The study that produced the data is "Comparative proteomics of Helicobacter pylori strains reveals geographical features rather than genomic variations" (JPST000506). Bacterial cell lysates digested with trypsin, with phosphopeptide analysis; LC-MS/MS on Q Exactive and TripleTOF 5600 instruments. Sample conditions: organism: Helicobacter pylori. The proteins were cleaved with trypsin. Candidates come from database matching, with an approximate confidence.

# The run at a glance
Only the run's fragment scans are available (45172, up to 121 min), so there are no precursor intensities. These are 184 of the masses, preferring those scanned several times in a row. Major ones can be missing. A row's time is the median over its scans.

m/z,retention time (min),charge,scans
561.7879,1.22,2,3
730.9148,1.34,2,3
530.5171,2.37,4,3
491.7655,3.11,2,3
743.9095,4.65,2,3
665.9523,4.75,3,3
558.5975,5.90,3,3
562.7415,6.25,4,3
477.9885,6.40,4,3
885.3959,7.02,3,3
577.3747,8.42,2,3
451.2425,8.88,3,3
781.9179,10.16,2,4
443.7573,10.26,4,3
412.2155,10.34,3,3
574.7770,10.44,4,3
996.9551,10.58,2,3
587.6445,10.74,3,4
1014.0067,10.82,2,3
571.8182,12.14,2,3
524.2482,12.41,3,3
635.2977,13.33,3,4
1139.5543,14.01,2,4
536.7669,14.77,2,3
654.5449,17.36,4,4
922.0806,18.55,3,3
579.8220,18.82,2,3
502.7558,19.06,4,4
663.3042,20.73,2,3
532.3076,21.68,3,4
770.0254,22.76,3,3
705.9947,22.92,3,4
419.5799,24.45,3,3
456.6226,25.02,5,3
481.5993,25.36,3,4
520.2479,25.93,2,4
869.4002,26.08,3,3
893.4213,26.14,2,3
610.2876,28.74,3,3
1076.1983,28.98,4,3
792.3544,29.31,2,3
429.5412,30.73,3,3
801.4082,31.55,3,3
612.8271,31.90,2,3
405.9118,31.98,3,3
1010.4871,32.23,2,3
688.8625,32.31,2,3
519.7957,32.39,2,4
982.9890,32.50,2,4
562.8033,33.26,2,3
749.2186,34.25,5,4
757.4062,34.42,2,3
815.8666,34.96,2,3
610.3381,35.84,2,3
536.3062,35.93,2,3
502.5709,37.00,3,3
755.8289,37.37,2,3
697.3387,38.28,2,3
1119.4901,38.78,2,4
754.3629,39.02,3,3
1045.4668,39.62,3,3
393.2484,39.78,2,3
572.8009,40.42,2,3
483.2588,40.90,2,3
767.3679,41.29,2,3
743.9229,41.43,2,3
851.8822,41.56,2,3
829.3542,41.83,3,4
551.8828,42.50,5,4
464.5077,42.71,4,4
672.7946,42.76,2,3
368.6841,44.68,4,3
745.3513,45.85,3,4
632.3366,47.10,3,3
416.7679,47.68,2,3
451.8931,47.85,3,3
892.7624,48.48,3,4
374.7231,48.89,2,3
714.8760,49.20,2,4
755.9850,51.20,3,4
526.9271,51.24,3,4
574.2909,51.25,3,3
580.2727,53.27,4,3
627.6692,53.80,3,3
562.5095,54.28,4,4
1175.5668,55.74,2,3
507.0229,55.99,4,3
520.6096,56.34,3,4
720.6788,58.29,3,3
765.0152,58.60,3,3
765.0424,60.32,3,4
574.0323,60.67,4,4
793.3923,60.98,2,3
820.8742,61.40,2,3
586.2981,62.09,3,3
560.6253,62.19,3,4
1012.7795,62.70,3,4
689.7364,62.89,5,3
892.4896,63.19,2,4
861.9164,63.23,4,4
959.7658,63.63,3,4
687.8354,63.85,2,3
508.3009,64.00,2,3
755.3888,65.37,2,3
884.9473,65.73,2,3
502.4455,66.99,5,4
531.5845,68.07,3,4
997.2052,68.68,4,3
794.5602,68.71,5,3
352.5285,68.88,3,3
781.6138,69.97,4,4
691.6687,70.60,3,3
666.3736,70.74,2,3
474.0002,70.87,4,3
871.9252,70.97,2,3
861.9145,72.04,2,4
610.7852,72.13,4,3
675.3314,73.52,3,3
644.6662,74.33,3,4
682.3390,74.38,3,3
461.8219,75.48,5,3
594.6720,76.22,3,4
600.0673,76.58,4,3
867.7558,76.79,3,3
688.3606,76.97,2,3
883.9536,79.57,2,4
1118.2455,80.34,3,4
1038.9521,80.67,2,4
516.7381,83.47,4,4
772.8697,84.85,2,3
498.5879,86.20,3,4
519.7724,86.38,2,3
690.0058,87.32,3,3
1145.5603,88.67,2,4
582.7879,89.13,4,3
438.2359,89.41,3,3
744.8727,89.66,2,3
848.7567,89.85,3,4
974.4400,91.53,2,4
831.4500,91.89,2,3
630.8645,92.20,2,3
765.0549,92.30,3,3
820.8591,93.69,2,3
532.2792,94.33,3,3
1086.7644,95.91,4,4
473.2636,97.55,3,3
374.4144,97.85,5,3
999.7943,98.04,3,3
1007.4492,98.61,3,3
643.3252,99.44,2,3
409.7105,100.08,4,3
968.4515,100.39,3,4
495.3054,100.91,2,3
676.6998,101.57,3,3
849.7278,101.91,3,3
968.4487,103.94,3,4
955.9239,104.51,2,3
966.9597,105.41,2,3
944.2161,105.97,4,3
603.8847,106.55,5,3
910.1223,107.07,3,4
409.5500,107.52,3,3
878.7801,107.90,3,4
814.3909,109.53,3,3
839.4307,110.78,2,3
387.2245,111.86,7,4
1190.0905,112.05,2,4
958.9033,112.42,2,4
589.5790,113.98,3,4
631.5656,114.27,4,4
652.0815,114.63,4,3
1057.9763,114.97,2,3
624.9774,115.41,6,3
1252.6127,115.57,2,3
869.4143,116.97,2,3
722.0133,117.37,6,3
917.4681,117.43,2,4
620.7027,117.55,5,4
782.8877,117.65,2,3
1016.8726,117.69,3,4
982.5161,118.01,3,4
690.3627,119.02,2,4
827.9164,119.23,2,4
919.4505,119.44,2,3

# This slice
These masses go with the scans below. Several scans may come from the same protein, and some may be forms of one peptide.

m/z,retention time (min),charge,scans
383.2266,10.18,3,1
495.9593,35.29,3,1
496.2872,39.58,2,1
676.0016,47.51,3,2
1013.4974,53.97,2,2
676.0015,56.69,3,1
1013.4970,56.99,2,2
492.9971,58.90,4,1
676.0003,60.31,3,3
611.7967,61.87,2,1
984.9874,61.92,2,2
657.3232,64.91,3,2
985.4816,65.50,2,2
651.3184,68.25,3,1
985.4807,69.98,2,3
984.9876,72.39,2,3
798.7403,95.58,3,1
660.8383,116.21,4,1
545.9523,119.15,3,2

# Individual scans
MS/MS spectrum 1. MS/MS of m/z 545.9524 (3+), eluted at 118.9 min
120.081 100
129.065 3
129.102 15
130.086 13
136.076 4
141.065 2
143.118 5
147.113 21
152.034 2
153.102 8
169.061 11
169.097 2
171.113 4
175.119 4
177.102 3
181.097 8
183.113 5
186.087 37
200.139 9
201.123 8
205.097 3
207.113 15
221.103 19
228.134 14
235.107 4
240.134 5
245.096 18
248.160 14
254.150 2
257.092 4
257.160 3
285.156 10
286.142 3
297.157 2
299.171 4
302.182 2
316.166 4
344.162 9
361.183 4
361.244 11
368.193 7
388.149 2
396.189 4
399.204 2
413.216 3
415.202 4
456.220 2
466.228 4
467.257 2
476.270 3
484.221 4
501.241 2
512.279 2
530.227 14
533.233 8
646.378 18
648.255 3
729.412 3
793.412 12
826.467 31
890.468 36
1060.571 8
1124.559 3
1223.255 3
ID: GGIGQVSFPM[+15.9949]VADITK
Certainty: 0.99
Source protein: a variant or close relative of Alkyl hydroperoxide reductase C (ahpC, P21762)
Explained peaks: 120.081: immonium F; 186.087: int(GQ); 890.468: y8; 826.467: y8-CH4SO; 147.113: y1; 646.378: y6; 245.096: int(PM[+15.9949]); 129.102: y1-H2O; 207.113: int(SF-CO); 530.227: int(PM[+15.9949]VAD); 248.160: y2; 228.134: b3; 130.086: y1-NH3; 793.412: y7; 361.244: y3; 285.156: b4; 344.162: int(PM[+15.9949]V); 200.139: a3; 1060.571: y10-CH4SO; 143.118: int(GI-CO); 415.202: int(PM[+15.9949]VA); 171.113: int(GI); 396.189: b5-NH3; 299.171: int(IGQ); 235.107: int(SF); 257.160: a4; 729.412: y7-CH4SO; 1124.559: y10; 476.270: y4; 413.216: b5; 512.279: b6

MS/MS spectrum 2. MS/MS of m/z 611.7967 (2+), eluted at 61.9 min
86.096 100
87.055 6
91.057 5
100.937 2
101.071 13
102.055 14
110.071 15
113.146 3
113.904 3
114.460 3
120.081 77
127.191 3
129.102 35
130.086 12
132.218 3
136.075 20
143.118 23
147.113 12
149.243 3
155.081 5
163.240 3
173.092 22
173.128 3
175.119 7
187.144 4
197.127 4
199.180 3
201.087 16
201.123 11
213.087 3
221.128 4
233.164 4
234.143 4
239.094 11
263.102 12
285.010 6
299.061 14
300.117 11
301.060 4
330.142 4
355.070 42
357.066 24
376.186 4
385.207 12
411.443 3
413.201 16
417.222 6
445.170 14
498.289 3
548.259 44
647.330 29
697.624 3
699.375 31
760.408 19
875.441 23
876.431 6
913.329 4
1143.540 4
ID: EAFDLVMQNR
Certainty: 0.99
Source protein: DUF262 domain-containing protein (F7218_07475, A0A7K1P1V9)
Explained peaks: 86.096: immonium L/I; 120.081: immonium F; 548.259: y4; 647.330: y5; 875.441: y7; 173.092: a2; 760.408: y6; 201.087: b2; 102.055: a1; 445.170: b4-H2O; 101.071: immonium Q; 263.102: int(FD); 175.119: y1; 417.222: y3; 87.055: immonium N; 376.186: int(FDL); 330.142: b3-H2O

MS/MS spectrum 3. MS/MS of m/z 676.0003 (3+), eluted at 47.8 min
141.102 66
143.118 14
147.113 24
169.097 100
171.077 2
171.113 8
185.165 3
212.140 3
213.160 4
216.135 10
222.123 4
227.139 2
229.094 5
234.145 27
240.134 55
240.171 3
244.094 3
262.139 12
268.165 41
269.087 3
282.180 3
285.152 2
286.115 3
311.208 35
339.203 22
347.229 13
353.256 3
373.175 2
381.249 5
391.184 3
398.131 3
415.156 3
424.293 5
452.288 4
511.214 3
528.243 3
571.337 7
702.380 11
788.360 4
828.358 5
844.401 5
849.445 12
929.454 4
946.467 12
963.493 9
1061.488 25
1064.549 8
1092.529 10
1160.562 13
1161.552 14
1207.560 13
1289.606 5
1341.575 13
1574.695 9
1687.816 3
ID: APAVLGNNEVDEH[+57.0215]FELSK
Certainty: 0.45
Could also be: APAVLGNNEVDEHFE[+57.0215]LSK [0.15]; APAVLGNNEVDE[+57.0215]HFELSK [0.15]
Too few site-determining ions to place the modification firmly.
Source protein: Alkyl hydroperoxide reductase C (ahpC, P21762), if the peptide is right
Explained peaks, taking the likeliest candidate: 169.097: b2; 141.102: a2; 240.134: b3; 268.165: int(PAV); 311.208: a4; 234.145: y2; 1061.488: y8; 147.113: y1; 339.203: b4; 143.118: int(AV-CO); 1160.562: y9; 347.229: y3; 946.467: y7; 216.135: y2-H2O; 1574.695: y13; 171.113: int(AV); 229.094: int(NN); 424.293: a5; 844.401: y14++; 381.249: int(PAVL); 1289.606: y10; 213.160: int(VL); 452.288: b5; 222.123: b3-H2O; 929.454: y16++; 244.094: int(NE); 185.165: int(VL-CO); 415.156: int(GNNE); 286.115: int(GNN); 212.140: a3

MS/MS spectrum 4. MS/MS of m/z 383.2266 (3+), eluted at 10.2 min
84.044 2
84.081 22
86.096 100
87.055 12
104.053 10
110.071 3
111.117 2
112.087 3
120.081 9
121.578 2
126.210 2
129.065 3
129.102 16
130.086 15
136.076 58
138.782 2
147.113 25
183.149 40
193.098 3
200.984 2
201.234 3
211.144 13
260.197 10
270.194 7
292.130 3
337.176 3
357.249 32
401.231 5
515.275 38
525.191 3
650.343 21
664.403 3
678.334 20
ID: RIMNYIPIK
Certainty: 0.99
Source protein: Protein translocase subunit SecY (secY, A0A0L0Q6L1)
Explained peaks: 86.096: immonium L/I; 136.076: immonium Y; 183.149: int(IP-CO); 515.275: b4; 357.249: y3; 147.113: y1; 84.081: immonium K-NH3; 650.343: a5; 678.334: b5; 129.102: y1-H2O; 130.086: y1-NH3; 211.144: int(IP); 87.055: immonium N; 104.053: immonium M; 260.197: y2; 270.194: b2; 401.231: b3; 112.087: immonium R-NH3

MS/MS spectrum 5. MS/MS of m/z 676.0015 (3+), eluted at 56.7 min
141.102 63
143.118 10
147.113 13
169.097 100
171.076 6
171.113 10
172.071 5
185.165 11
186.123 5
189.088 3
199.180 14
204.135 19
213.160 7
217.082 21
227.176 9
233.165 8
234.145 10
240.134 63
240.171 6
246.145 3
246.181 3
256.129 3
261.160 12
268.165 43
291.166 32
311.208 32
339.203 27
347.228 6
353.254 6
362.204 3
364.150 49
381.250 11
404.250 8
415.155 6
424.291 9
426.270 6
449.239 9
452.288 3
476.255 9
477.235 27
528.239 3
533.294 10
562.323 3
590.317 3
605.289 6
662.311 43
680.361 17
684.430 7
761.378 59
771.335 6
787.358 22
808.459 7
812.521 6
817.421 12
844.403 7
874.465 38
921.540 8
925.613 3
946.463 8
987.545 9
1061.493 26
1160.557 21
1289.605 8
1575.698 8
ID: APAVLGNNEVDEHFELSK[+57.0215]
Certainty: 0.55
Could also be: APAVLGNNEVDEHFE[+57.0215]LSK [0.15]
Too few site-determining ions to place the modification firmly.
Source protein: Alkyl hydroperoxide reductase C (ahpC, P21762), if the peptide is right
Explained peaks, taking the likeliest candidate: 169.097: b2; 240.134: b3; 141.102: a2; 268.165: int(PAV); 291.166: y2; 311.208: a4; 339.203: b4; 477.235: int(FELS); 1061.493: y8; 1160.557: y9; 204.135: y1; 680.361: y5; 817.421: y6; 185.165: int(VL-CO); 381.250: int(PAVL); 143.118: int(AV-CO); 533.294: y4; 171.113: int(AV); 424.291: a5; 404.250: y3; 946.463: y7; 1289.605: y10; 844.403: y14++; 213.160: int(VL); 415.155: int(GNNE); 172.071: int(GN); 186.123: y1-H2O; 452.288: b5

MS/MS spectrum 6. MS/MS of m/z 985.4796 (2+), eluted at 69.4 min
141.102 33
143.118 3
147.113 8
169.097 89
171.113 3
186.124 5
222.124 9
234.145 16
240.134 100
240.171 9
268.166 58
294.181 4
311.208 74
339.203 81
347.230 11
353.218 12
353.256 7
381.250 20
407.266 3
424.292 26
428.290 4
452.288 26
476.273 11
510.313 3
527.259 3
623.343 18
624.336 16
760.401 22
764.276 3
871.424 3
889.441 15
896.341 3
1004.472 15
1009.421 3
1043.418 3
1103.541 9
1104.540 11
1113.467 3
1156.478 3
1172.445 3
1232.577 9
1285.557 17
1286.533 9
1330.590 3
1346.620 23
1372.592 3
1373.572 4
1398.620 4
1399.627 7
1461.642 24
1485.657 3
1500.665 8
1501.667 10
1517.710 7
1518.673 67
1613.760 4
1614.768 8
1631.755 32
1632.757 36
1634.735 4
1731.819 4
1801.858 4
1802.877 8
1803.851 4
ID: APAVLGN[+0.9840]NEVDEHFELSK
Certainty: 0.99
Source protein: Alkyl hydroperoxide reductase C (ahpC, P21762)
Explained peaks: 240.134: b3; 169.097: b2; 339.203: b4; 311.208: a4; 1518.673: y13; 268.166: int(PAV); 1632.757: y14 isotope; 141.102: a2; 1631.755: y14; 452.288: b5; 424.292: a5; 1461.642: y12; 1346.620: y11; 760.401: y6; 381.250: int(PAVL); 623.343: y5; 234.145: y2; 624.336: b7; 1004.472: y8; 889.441: y7; 476.273: y4; 347.230: y3; 1104.540: y9 isotope; 1501.667: y13-H2O isotope; 1232.577: y10; 1103.541: y9; 222.124: b3-H2O; 1802.877: y16 isotope; 1500.665: y13-H2O; 147.113: y1; 1801.858: y16; 1613.760: y14-H2O; 871.424: y7-H2O; 143.118: int(AV-CO); 1330.590: b13-NH3; 171.113: int(AV); 527.259: int(HFEL)

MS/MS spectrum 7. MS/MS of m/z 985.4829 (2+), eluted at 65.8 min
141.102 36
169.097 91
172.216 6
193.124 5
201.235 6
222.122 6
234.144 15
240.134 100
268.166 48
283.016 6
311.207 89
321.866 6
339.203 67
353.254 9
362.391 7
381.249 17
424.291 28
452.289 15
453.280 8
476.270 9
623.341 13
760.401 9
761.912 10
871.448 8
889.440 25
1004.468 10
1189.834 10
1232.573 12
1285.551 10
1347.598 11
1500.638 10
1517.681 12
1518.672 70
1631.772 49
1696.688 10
Same precursor as scan 6, but 4 min earlier. A modification may sit on another residue here, which would move the fragments between the two sites. Shared peaks include that scan's y2, y4, y6, y7, y8, y10, y13 and y14.
ID: APAVLGNN[+0.9840]EVDEHFELSK
Certainty: 0.85
Could also be: APAVLGN[+0.9840]NEVDEHFELSK [0.10]
Too few site-determining ions to place the modification firmly.
Source protein: Alkyl hydroperoxide reductase C (ahpC, P21762)
Explained peaks, taking the likeliest candidate: 240.134: b3; 169.097: b2; 311.207: a4; 1518.672: y13; 339.203: b4; 1631.772: y14; 268.166: int(PAV); 141.102: a2; 424.291: a5; 889.440: y7; 381.249: int(PAVL); 234.144: y2; 452.289: b5; 623.341: b7; 1232.573: y10; 1347.598: b13; 1004.468: y8; 1500.638: y13-H2O; 476.270: y4; 760.401: y6; 222.122: b3-H2O

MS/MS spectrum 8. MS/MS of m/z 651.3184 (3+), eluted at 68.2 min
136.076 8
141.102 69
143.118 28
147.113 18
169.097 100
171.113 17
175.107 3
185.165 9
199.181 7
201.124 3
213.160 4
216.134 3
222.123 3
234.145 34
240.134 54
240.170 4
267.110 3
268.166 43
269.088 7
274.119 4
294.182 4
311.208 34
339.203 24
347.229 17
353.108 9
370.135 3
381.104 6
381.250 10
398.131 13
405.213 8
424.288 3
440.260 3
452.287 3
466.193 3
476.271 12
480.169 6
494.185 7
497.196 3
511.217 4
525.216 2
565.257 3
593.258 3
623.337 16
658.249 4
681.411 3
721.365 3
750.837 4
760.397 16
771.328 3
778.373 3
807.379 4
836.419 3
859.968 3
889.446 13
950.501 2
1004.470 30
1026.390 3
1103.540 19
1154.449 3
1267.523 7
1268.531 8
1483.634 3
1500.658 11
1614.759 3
ID: APAVLGN[-17.0265]NEVDEHFELSK
Certainty: 0.35
Could also be: APAVLGNN[-17.0265]EVDEHFELSK [0.35]
Too few site-determining ions to place the modification firmly.
Source protein: Alkyl hydroperoxide reductase C (ahpC, P21762), if the peptide is right
Explained peaks, taking the likeliest candidate: 169.097: b2; 141.102: a2; 240.134: b3; 268.166: int(PAV); 234.145: y2; 311.208: a4; 1004.470: y8; 143.118: int(AV-CO); 339.203: b4; 1103.540: y9; 147.113: y1; 347.229: y3; 171.113: int(AV); 760.397: y6; 623.337: y5; 889.446: y7; 398.131: int(GN[-17.0265]NE); 476.271: y4; 1500.658: y13; 381.250: int(PAVL); 185.165: int(VL-CO); 269.088: int(GN[-17.0265]N); 807.379: y14++; 213.160: int(VL); 750.837: y13++; 216.134: y2-H2O; 452.287: b5; 222.123: b3-H2O; 267.110: int(EH); 201.124: int(LS); 1483.634: y13-NH3

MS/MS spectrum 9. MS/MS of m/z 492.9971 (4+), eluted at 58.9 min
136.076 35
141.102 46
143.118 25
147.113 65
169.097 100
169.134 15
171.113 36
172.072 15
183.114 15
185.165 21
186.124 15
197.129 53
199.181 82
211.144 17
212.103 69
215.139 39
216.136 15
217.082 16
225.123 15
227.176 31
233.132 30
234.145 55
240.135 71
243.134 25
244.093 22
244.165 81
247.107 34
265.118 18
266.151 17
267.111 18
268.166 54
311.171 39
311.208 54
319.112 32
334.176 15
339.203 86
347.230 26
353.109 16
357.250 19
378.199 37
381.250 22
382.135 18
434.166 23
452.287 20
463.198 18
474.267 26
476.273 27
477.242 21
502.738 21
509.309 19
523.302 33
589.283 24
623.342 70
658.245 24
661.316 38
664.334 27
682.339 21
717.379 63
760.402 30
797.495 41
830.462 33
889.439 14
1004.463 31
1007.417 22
Compared with scan 6, this peptide measures about 0.99 Da lighter. The peaks in common include that scan's b5, y1, y2, y3, y4, y6, y7 and y8.
ID: APAVLGNNEVDEHFELSK
Certainty: 0.99
Source protein: Alkyl hydroperoxide reductase C (ahpC, P21762)
Explained peaks: 169.097: b2; 339.203: b4; 240.135: b3; 147.113: y1; 234.145: y2; 311.208: a4; 268.166: int(PAV); 141.102: a2; 1004.463: y8; 760.402: y6; 476.273: y4; 347.230: y3; 381.250: int(PAVL); 502.738: y8++; 452.287: b5; 509.309: b6; 382.135: int(DEH); 216.136: y2-H2O; 889.439: y7

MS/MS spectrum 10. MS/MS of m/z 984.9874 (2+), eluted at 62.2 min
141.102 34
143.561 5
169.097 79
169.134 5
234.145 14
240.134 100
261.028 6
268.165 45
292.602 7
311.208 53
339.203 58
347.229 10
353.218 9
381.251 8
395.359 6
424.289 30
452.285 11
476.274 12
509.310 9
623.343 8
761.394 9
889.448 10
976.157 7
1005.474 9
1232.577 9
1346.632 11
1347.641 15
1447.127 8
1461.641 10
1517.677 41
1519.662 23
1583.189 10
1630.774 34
The same neutral mass as scan 9, at another charge, but 3 min later. Shared peaks include scan 9's b3, b4, b5, b6, y2, y3, y4 and y7.
ID: APAVLGNNEVDEHFELSK
Certainty: 0.99
Source protein: Alkyl hydroperoxide reductase C (ahpC, P21762)
Explained peaks: 240.134: b3; 169.097: b2; 339.203: b4; 311.208: a4; 268.165: int(PAV); 1517.677: y13; 1630.774: y14; 141.102: a2; 424.289: a5; 1347.641: b13 isotope; 234.145: y2; 476.274: y4; 452.285: b5; 1346.632: b13; 889.448: y7; 347.229: y3; 509.310: b6; 1232.577: y10; 381.251: int(PAVL); 623.343: b7

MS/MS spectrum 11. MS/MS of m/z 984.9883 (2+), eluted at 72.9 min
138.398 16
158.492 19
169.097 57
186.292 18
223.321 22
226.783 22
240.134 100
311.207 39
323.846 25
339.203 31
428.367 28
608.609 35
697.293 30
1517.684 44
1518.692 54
The same precursor as scan 10, but 11 min later. The peaks in common include that scan's b2, b3, b4 and y13.
ID: APAVLGNNEVDEHFELSK
Certainty: 0.60
Source protein: Alkyl hydroperoxide reductase C (ahpC, P21762), if the peptide is right
Explained peaks: 240.134: b3; 169.097: b2; 1518.692: y13 isotope; 1517.684: y13; 311.207: a4; 339.203: b4

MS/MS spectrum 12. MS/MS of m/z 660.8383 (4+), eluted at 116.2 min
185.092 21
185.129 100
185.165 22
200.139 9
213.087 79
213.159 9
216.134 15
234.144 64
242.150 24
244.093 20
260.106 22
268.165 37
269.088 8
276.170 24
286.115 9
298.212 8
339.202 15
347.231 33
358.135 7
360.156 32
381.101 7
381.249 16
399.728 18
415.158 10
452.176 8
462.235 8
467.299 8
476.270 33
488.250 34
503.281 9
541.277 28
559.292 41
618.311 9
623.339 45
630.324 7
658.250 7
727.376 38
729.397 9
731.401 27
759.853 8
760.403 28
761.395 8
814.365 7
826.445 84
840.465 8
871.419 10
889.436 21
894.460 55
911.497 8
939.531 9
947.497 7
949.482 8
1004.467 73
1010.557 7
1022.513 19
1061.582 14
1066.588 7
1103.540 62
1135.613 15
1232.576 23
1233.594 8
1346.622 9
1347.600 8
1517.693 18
Against scan 10, this peptide measures about 671.36 Da heavier. Shared peaks include scan 10's y2, y3, y4, y7, y10 and y13. Shifted by that mass: scan 10's b2 to 840.465 (b8 here), b3 to 911.497 (b9 here), b4 to 1010.557 (b10 here).
ID: LAPDFKAPAVLGNNEVDEHFELSK
Certainty: 0.99
Source protein: Alkyl hydroperoxide reductase C (ahpC, P21762)
Explained peaks: 185.129: b2; 213.087: int(PD); 1004.467: y8; 234.144: y2; 1103.540: y9; 894.460: b9-NH3; 623.339: y5; 268.165: int(PAV); 488.250: int(PDFK); 476.270: y4; 347.231: y3; 360.156: int(PDF); 760.403: y6; 276.170: int(FK); 1232.576: y10; 185.165: int(VL-CO); 889.436: y7; 185.092: int(PD-CO); 244.093: int(NE); 1517.693: y13; 381.249: int(PAVL); 216.134: y2-H2O; 339.202: int(APAV); 415.158: int(GNNE); 871.419: y7-H2O; 200.139: int(KA); 213.159: int(VL); 1346.622: y11; 286.115: int(GNN); 462.235: int(DFKA); 911.497: b9; 949.482: y17++; 840.465: b8; 1010.557: b10; 358.135: int(NNE)
Probable co-eluting peptide: AILQYIDENIK, charge 2, m/z 660.36; its peaks: 298.212: b3; 503.281: y4; 618.311: y5; 1022.513: y8

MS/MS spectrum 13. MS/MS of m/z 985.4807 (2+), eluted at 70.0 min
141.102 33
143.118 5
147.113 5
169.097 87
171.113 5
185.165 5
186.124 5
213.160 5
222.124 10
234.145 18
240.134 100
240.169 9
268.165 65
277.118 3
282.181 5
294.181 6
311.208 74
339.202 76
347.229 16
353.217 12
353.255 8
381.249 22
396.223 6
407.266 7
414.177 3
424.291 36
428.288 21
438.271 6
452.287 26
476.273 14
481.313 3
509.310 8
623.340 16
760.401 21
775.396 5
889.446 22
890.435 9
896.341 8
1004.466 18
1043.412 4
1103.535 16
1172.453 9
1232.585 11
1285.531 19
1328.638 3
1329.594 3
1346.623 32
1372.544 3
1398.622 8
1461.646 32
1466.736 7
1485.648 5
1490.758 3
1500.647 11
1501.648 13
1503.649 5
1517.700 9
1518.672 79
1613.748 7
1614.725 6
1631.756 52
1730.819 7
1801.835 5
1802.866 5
Same precursor as scan 6. Recurring here: scan 6's y7, y8, y9, y10, y11, y12, y13 and y14.
ID: APAVLGN[+0.9840]NEVDEHFELSK
Certainty: 0.85
Could also be: APAVLGNN[+0.9840]EVDEHFELSK [0.15]
Too few site-determining ions to place the modification firmly.
Source protein: Alkyl hydroperoxide reductase C (ahpC, P21762)
Explained peaks, taking the likeliest candidate: 240.134: b3; 169.097: b2; 1518.672: y13; 339.202: b4; 311.208: a4; 268.165: int(PAV); 1631.756: y14; 424.291: a5; 141.102: a2; 1346.623: y11; 1461.646: y12; 452.287: b5; 381.249: int(PAVL); 889.446: y7; 760.401: y6; 234.145: y2; 1004.466: y8; 1103.535: y9; 347.229: y3; 623.340: y5; 476.273: y4; 1501.648: y13-NH3; 1232.585: y10; 1500.647: y13-H2O; 222.124: b3-H2O; 509.310: b6; 1730.819: y15; 1613.748: y14-H2O; 1614.725: y14-NH3; 438.271: int(PAVLG); 213.160: int(VL); 185.165: int(VL-CO); 147.113: y1; 171.113: int(AV); 143.118: int(AV-CO); 277.118: int(FE); 414.177: int(EHF); 481.313: a6; 1329.594: b13-H2O

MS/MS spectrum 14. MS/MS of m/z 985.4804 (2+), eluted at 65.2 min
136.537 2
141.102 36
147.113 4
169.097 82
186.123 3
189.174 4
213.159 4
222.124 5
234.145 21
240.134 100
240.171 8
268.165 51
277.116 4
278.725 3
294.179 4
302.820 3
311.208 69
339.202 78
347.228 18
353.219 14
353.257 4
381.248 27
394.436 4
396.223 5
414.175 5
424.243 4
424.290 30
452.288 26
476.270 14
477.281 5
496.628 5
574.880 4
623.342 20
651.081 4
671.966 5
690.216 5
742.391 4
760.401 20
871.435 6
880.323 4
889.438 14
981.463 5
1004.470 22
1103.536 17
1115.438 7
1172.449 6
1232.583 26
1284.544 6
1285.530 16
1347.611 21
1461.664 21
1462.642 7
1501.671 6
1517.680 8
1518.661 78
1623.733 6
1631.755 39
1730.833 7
The same precursor as scan 13, but 5 min earlier. A modification may sit on another residue here, which would move the fragments between the two sites. Shared peaks include that scan's y7, y8, y9, y10, y12, y13, y14 and y15.
ID: APAVLGNN[+0.9840]EVDEHFELSK
Certainty: 0.90
Could also be: APAVLGN[+0.9840]NEVDEHFELSK [0.05]
Too few site-determining ions to place the modification firmly.
Source protein: Alkyl hydroperoxide reductase C (ahpC, P21762)
Explained peaks, taking the likeliest candidate: 240.134: b3; 169.097: b2; 1518.661: y13; 339.202: b4; 311.208: a4; 268.165: int(PAV); 1631.755: y14; 141.102: a2; 424.290: a5; 381.248: int(PAVL); 452.288: b5; 1232.583: y10; 1004.470: y8; 234.145: y2; 1461.664: y12; 1347.611: b13; 760.401: y6; 623.342: b7; 347.228: y3; 1103.536: y9; 889.438: y7; 476.270: y4; 1730.833: y15; 1623.733: b15; 871.435: y7-H2O; 1501.671: y13-NH3; 222.124: b3-H2O; 414.175: int(EHF); 147.113: y1; 742.391: y6-H2O; 213.159: int(VL); 277.116: int(FE)

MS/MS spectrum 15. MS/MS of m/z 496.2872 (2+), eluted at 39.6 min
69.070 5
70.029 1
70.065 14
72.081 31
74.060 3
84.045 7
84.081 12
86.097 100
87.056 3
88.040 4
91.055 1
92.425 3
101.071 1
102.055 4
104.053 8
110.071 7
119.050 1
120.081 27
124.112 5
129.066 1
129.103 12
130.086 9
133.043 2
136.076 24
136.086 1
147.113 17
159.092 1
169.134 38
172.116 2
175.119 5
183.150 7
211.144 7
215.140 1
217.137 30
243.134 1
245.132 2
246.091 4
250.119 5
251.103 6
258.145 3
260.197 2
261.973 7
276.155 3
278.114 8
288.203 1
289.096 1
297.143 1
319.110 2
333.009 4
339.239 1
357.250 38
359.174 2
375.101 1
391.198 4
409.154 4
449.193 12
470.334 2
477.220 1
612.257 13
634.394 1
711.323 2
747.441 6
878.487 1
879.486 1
Relative to scan 4, this peptide measures about 156.10 Da lighter. The peaks in common include that scan's y1, y2 and y3. Moved by the same mass: scan 4's b3 to 245.132 (b2 here), b4 to 359.174 (b3 here).
ID: IMNYIPIK
Certainty: 0.99
Source protein: Protein translocase subunit SecY (secY, A0A0L0Q6L1)
Explained peaks: 86.097: immonium L/I; 357.250: y3; 217.137: a2; 136.076: immonium Y; 147.113: y1; 70.065: immonium P; 84.081: immonium K-NH3; 129.103: y1-H2O; 130.086: y1-NH3; 278.114: int(NY); 104.053: immonium M; 183.150: int(IP-CO); 211.144: int(IP); 747.441: y6; 250.119: int(NY-CO); 246.091: int(MN); 391.198: int(NYI); 409.154: int(MNY); 87.056: immonium N; 245.132: b2; 359.174: b3; 470.334: y4; 260.197: y2; 879.486: y7 isotope; 878.487: y7; 339.239: y3-H2O

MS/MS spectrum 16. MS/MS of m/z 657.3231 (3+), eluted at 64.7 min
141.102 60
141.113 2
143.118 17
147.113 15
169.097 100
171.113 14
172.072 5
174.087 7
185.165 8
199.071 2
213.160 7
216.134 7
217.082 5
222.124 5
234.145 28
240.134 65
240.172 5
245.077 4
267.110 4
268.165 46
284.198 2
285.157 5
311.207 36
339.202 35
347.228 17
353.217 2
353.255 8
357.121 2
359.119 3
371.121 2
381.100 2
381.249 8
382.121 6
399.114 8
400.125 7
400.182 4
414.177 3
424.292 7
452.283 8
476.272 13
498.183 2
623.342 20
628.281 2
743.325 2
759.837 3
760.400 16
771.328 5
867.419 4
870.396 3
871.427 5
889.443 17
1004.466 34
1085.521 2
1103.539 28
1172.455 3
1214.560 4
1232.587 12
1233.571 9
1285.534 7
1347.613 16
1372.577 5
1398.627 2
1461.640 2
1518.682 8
The same neutral mass as scan 13, in a different charge state, but 5 min earlier. A modification may sit on another residue here, which would move the fragments between the two sites. Recurring here: that scan's y4, y6, y7, y8, y9, y10, y12 and y13.
ID: APAVLGNN[+0.9840]EVDEHFELSK
Certainty: 0.80
Could also be: APAVLGN[+0.9840]NEVDEHFELSK [0.15]
Too few site-determining ions to place the modification firmly.
Source protein: Alkyl hydroperoxide reductase C (ahpC, P21762)
Explained peaks, taking the likeliest candidate: 169.097: b2; 240.134: b3; 141.102: a2; 268.165: int(PAV); 311.207: a4; 339.202: b4; 1004.466: y8; 234.145: y2; 1103.539: y9; 347.228: y3; 889.443: y7; 143.118: int(AV-CO); 1347.613: b13; 760.400: y6; 147.113: y1; 171.113: int(AV); 476.272: y4; 1232.587: y10; 381.249: int(PAVL); 1518.682: y13; 185.165: int(VL-CO); 452.283: b5; 213.160: int(VL); 424.292: a5; 216.134: y2-H2O; 217.082: int(N[+0.9840]E-CO); 172.072: int(GN); 222.124: b3-H2O; 285.157: int(LGN); 871.427: y7-H2O; 867.419: b9; 245.077: int(N[+0.9840]E); 267.110: int(EH); 1214.560: y10-H2O; 400.182: int(LGNN[+0.9840]); 759.837: y13++; 414.177: int(EHF); 359.119: int(NN[+0.9840]E); 1085.521: y9-H2O; 1461.640: y12; 284.198: int(AVL)

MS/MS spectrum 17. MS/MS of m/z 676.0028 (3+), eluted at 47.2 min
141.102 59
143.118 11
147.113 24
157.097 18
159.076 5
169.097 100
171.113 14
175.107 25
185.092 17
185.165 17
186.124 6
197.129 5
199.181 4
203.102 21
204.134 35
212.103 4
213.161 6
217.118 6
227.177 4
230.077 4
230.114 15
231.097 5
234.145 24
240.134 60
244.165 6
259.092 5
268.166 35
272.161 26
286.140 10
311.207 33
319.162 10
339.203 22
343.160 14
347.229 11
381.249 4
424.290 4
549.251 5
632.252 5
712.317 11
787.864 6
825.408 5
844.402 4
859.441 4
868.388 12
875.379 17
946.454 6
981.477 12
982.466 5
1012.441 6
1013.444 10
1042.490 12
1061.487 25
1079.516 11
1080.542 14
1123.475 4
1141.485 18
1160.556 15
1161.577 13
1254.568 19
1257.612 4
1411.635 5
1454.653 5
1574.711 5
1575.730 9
ID: APAVLGNNEVDEH[+57.0215]FELSK
Certainty: 0.45
Could also be: APAVLGNNEVDEHFE[+57.0215]LSK [0.15]; APAVLGNNEVDE[+57.0215]HFELSK [0.15]
Too few site-determining ions to place the modification firmly.
Source protein: Alkyl hydroperoxide reductase C (ahpC, P21762), if the peptide is right
Explained peaks, taking the likeliest candidate: 169.097: b2; 240.134: b3; 141.102: a2; 268.166: int(PAV); 311.207: a4; 1061.487: y8; 147.113: y1; 234.145: y2; 339.203: b4; 185.165: int(VL-CO); 1160.556: y9; 1080.542: b11; 171.113: int(AV); 343.160: int(NEV); 347.229: y3; 143.118: int(AV-CO); 787.864: y13++; 946.454: y7; 213.161: int(VL); 217.118: y2-NH3; 1574.711: y13; 381.249: int(PAVL); 844.402: y14++

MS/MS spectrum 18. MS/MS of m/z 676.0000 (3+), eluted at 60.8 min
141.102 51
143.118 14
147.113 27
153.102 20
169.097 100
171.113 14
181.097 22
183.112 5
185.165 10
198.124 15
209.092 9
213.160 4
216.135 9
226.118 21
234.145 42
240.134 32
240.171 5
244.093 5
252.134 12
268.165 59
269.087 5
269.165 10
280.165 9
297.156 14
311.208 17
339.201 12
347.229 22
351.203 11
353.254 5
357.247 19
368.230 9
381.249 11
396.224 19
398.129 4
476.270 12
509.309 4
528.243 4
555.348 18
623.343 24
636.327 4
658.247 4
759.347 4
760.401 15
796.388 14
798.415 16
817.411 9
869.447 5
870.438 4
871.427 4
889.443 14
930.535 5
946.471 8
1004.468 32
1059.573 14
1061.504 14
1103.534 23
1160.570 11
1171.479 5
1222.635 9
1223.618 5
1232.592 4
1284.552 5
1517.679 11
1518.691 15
Against scan 10, the neutral mass is about 57.02 Da heavier. Recurring here: scan 10's y2, y3, y4, y7 and y13. Moved by the same mass: that scan's b2 to 226.118, b3 to 297.156, b4 to 396.224, b5 to 509.309.
ID: [+57.0215]-APAVLGNNEVDEHFELSK
Certainty: 0.70
Source protein: Alkyl hydroperoxide reductase C (ahpC, P21762), if the peptide is right
Explained peaks: 268.165: int(PAV); 234.145: y2; 1004.468: y8; 147.113: y1; 623.343: y5; 1103.534: y9; 347.229: y3; 226.118: b2; 396.224: b4; 198.124: a2; 760.401: y6; 1518.691: y13 isotope; 889.443: y7; 297.156: b3; 476.270: y4; 1517.679: y13; 381.249: int(PAVL); 216.135: y2-H2O; 368.230: a4; 871.427: y7-H2O; 509.309: b5; 759.347: y13++

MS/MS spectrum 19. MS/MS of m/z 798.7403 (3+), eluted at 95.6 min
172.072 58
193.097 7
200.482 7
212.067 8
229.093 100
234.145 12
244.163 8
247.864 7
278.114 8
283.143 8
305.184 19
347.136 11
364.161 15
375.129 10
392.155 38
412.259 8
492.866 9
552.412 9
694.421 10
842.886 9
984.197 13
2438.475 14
ID: NGGYVPGLRPGEGTSSFLNSVASK
Certainty: 0.60
Source protein: Protein translocase subunit SecY (secY, A0A0L0Q6L1), if the peptide is right
Explained peaks: 229.093: b3; 172.072: b2; 392.155: b4; 305.184: y3; 364.161: a4; 234.145: y2; 375.129: b4-NH3; 278.114: int(GGY); 212.067: b3-NH3

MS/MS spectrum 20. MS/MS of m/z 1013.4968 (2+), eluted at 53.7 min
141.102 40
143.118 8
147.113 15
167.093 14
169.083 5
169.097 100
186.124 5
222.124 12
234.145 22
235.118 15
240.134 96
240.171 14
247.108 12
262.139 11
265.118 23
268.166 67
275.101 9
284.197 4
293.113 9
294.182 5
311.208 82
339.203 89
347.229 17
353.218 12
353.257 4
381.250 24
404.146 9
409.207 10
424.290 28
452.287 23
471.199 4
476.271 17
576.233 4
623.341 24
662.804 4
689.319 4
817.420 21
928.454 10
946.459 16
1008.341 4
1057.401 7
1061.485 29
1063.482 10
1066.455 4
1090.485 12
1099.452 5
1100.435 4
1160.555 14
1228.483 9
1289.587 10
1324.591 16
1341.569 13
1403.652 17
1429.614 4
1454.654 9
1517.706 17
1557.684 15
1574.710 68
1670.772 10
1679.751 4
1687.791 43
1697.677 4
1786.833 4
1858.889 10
Relative to scan 10, the neutral mass is about 57.02 Da heavier. The peaks in common include scan 10's b2, b3, b4, b5, y2, y3 and y4. Moved by the same mass: that scan's b13 to 1403.652, y7 to 946.459, y13 to 1574.710, y14 to 1687.791.
ID: APAVLGNNEVDEH[+57.0215]FELSK
Certainty: 0.75
Source protein: Alkyl hydroperoxide reductase C (ahpC, P21762), if the peptide is right
Explained peaks: 169.097: b2; 240.134: b3; 339.203: b4; 311.208: a4; 1574.710: y13; 268.166: int(PAV); 1687.791: y14; 141.102: a2; 1061.485: y8; 424.290: a5; 381.250: int(PAVL); 452.287: b5; 234.145: y2; 817.420: y6; 1403.652: b13; 476.271: y4; 347.229: y3; 946.459: y7; 147.113: y1; 1557.684: y13-NH3; 1160.555: y9; 222.124: b3-H2O; 1670.772: y14-NH3; 928.454: y7-H2O; 284.197: int(AVL); 1679.751: b15; 471.199: int(EH[+57.0215]F)

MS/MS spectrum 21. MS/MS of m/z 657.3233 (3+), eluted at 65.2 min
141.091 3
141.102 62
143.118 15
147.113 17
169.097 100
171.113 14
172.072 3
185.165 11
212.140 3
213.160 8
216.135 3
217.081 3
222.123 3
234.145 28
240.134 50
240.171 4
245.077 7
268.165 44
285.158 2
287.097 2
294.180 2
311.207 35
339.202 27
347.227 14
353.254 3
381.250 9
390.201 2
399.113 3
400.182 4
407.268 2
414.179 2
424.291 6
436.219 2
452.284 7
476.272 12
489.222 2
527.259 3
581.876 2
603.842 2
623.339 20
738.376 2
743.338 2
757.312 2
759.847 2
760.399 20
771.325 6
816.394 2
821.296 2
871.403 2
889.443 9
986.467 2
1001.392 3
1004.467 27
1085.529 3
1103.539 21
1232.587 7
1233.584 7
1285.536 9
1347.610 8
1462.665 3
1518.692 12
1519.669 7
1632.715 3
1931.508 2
Same neutral mass as scan 13, in a different charge state, but 5 min earlier. A modification may sit on another residue here, which would move the fragments between the two sites. Recurring here: that scan's y3, y4, y5, y6, y7, y8, y9 and y10.
ID: APAVLGNN[+0.9840]EVDEHFELSK
Certainty: 0.90
Could also be: APAVLGN[+0.9840]NEVDEHFELSK [0.05]
Too few site-determining ions to place the modification firmly.
Source protein: Alkyl hydroperoxide reductase C (ahpC, P21762)
Explained peaks, taking the likeliest candidate: 169.097: b2; 141.102: a2; 240.134: b3; 268.165: int(PAV); 311.207: a4; 234.145: y2; 339.202: b4; 1004.467: y8; 1103.539: y9; 623.339: y5; 760.399: y6; 147.113: y1; 143.118: int(AV-CO); 347.227: y3; 171.113: int(AV); 476.272: y4; 185.165: int(VL-CO); 889.443: y7; 381.250: int(PAVL); 1347.610: b13; 213.160: int(VL); 245.077: int(N[+0.9840]E); 1233.584: y10 isotope; 1232.587: y10; 452.284: b5; 424.291: a5; 400.182: int(LGNN[+0.9840]); 172.072: int(GN); 216.135: y2-H2O; 527.259: int(HFEL); 217.081: int(N[+0.9840]E-CO); 1085.529: y9-H2O; 222.123: b3-H2O; 212.140: a3; 285.158: int(LGN); 738.376: b8; 414.179: int(EHF); 436.219: y7-H2O++; 287.097: int(GNN[+0.9840]); 759.847: y13++; 986.467: y8-H2O; 390.201: int(FEL)

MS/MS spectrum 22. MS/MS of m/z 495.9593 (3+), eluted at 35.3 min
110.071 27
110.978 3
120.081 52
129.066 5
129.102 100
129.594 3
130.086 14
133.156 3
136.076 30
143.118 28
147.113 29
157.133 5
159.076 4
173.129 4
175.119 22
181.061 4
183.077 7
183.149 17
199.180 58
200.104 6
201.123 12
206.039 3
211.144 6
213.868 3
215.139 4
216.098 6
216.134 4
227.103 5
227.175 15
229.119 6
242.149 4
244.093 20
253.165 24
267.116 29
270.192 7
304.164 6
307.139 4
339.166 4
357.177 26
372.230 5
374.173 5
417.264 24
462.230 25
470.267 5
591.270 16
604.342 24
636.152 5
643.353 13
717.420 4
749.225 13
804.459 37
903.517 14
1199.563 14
ID: LLQDIVSISQNKK
Certainty: 0.99
Source protein: DUF262 domain-containing protein (F7218_07475, A0A7K1P1V9)
Explained peaks: 129.102: y1-H2O; 199.180: a2; 804.459: y7; 147.113: y1; 357.177: int(LQD); 604.342: y5; 227.175: b2; 130.086: y1-NH3; 903.517: y8; 470.267: b4; 372.230: y3-NH3; 717.420: y6; 129.594: y2-NH3++

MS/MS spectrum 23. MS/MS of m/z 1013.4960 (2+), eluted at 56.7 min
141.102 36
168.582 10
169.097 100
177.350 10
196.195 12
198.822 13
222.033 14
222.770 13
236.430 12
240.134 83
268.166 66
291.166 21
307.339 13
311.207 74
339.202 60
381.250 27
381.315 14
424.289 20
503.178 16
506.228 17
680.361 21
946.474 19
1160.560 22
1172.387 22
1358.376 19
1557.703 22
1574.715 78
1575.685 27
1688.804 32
ID: APAVLGNNEVDEHFELSK[+57.0215]
Certainty: 0.15
Could also be: APAVLGNNEVDEHFE[+57.0215]LSK [0.15]
Too few site-determining ions to place the modification firmly.
Source protein: Alkyl hydroperoxide reductase C (ahpC, P21762), if the peptide is right
Explained peaks, taking the likeliest candidate: 169.097: b2; 240.134: b3; 1574.715: y13; 311.207: a4; 268.166: int(PAV); 339.202: b4; 141.102: a2; 381.250: int(PAVL); 1160.560: y9; 291.166: y2; 680.361: y5

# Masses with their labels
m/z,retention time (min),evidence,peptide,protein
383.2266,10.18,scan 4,RIMNYIPIK,secY
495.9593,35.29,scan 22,LLQDIVSISQNKK,DUF262 domain-containing protein (A0A7K1P1V9)
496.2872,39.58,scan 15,IMNYIPIK,secY
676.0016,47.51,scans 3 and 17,APAVLGNNEVDEH[+57.0215]FELSK (only a guess),"ahpC, if the peptide is right"
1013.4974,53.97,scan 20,APAVLGNNEVDEH[+57.0215]FELSK (uncertain),"ahpC, if the peptide is right"
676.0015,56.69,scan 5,APAVLGNNEVDEHFELSK[+57.0215] (uncertain),"ahpC, if the peptide is right"
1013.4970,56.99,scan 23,APAVLGNNEVDEHFELSK[+57.0215] (only a guess),"ahpC, if the peptide is right"
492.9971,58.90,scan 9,APAVLGNNEVDEHFELSK,ahpC
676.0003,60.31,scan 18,[+57.0215]-APAVLGNNEVDEHFELSK (uncertain),"ahpC, if the peptide is right"
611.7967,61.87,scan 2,EAFDLVMQNR,DUF262 domain-containing protein (A0A7K1P1V9)
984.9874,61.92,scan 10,APAVLGNNEVDEHFELSK,ahpC
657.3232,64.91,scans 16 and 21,APAVLGNN[+0.9840]EVDEHFELSK (site uncertain),ahpC
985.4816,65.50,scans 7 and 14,APAVLGNN[+0.9840]EVDEHFELSK (site uncertain),ahpC
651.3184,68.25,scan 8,APAVLGN[-17.0265]NEVDEHFELSK (only a guess),"ahpC, if the peptide is right"
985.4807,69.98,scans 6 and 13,APAVLGN[+0.9840]NEVDEHFELSK,ahpC
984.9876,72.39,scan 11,APAVLGNNEVDEHFELSK (uncertain),"ahpC, if the peptide is right"
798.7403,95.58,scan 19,NGGYVPGLRPGEGTSSFLNSVASK (uncertain),"secY, if the peptide is right"
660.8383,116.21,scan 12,LAPDFKAPAVLGNNEVDEHFELSK,ahpC
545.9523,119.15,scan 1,GGIGQVSFPM[+15.9949]VADITK,a variant or close relative of ahpC

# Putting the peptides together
- Scans 1, 6, 7, 9, 10, 12, 13, 14, 16 and 21: 3 peptides of Alkyl hydroperoxide reductase C (ahpC, P21762) or of its close relatives. Scans 3, 5, 8, 11, 17, 18, 20 and 23 may belong here too.
- Scans 2 and 22: 2 peptides of DUF262 domain-containing protein (F7218_07475, A0A7K1P1V9). These scans cover residues 38-50 and 129-138 of its 683 residues.
- Scans 4 and 15: 2 peptides of Protein translocase subunit SecY (secY, A0A0L0Q6L1). These scans cover residues 246-254 of its 420 residues. Scan 19 may belong here too.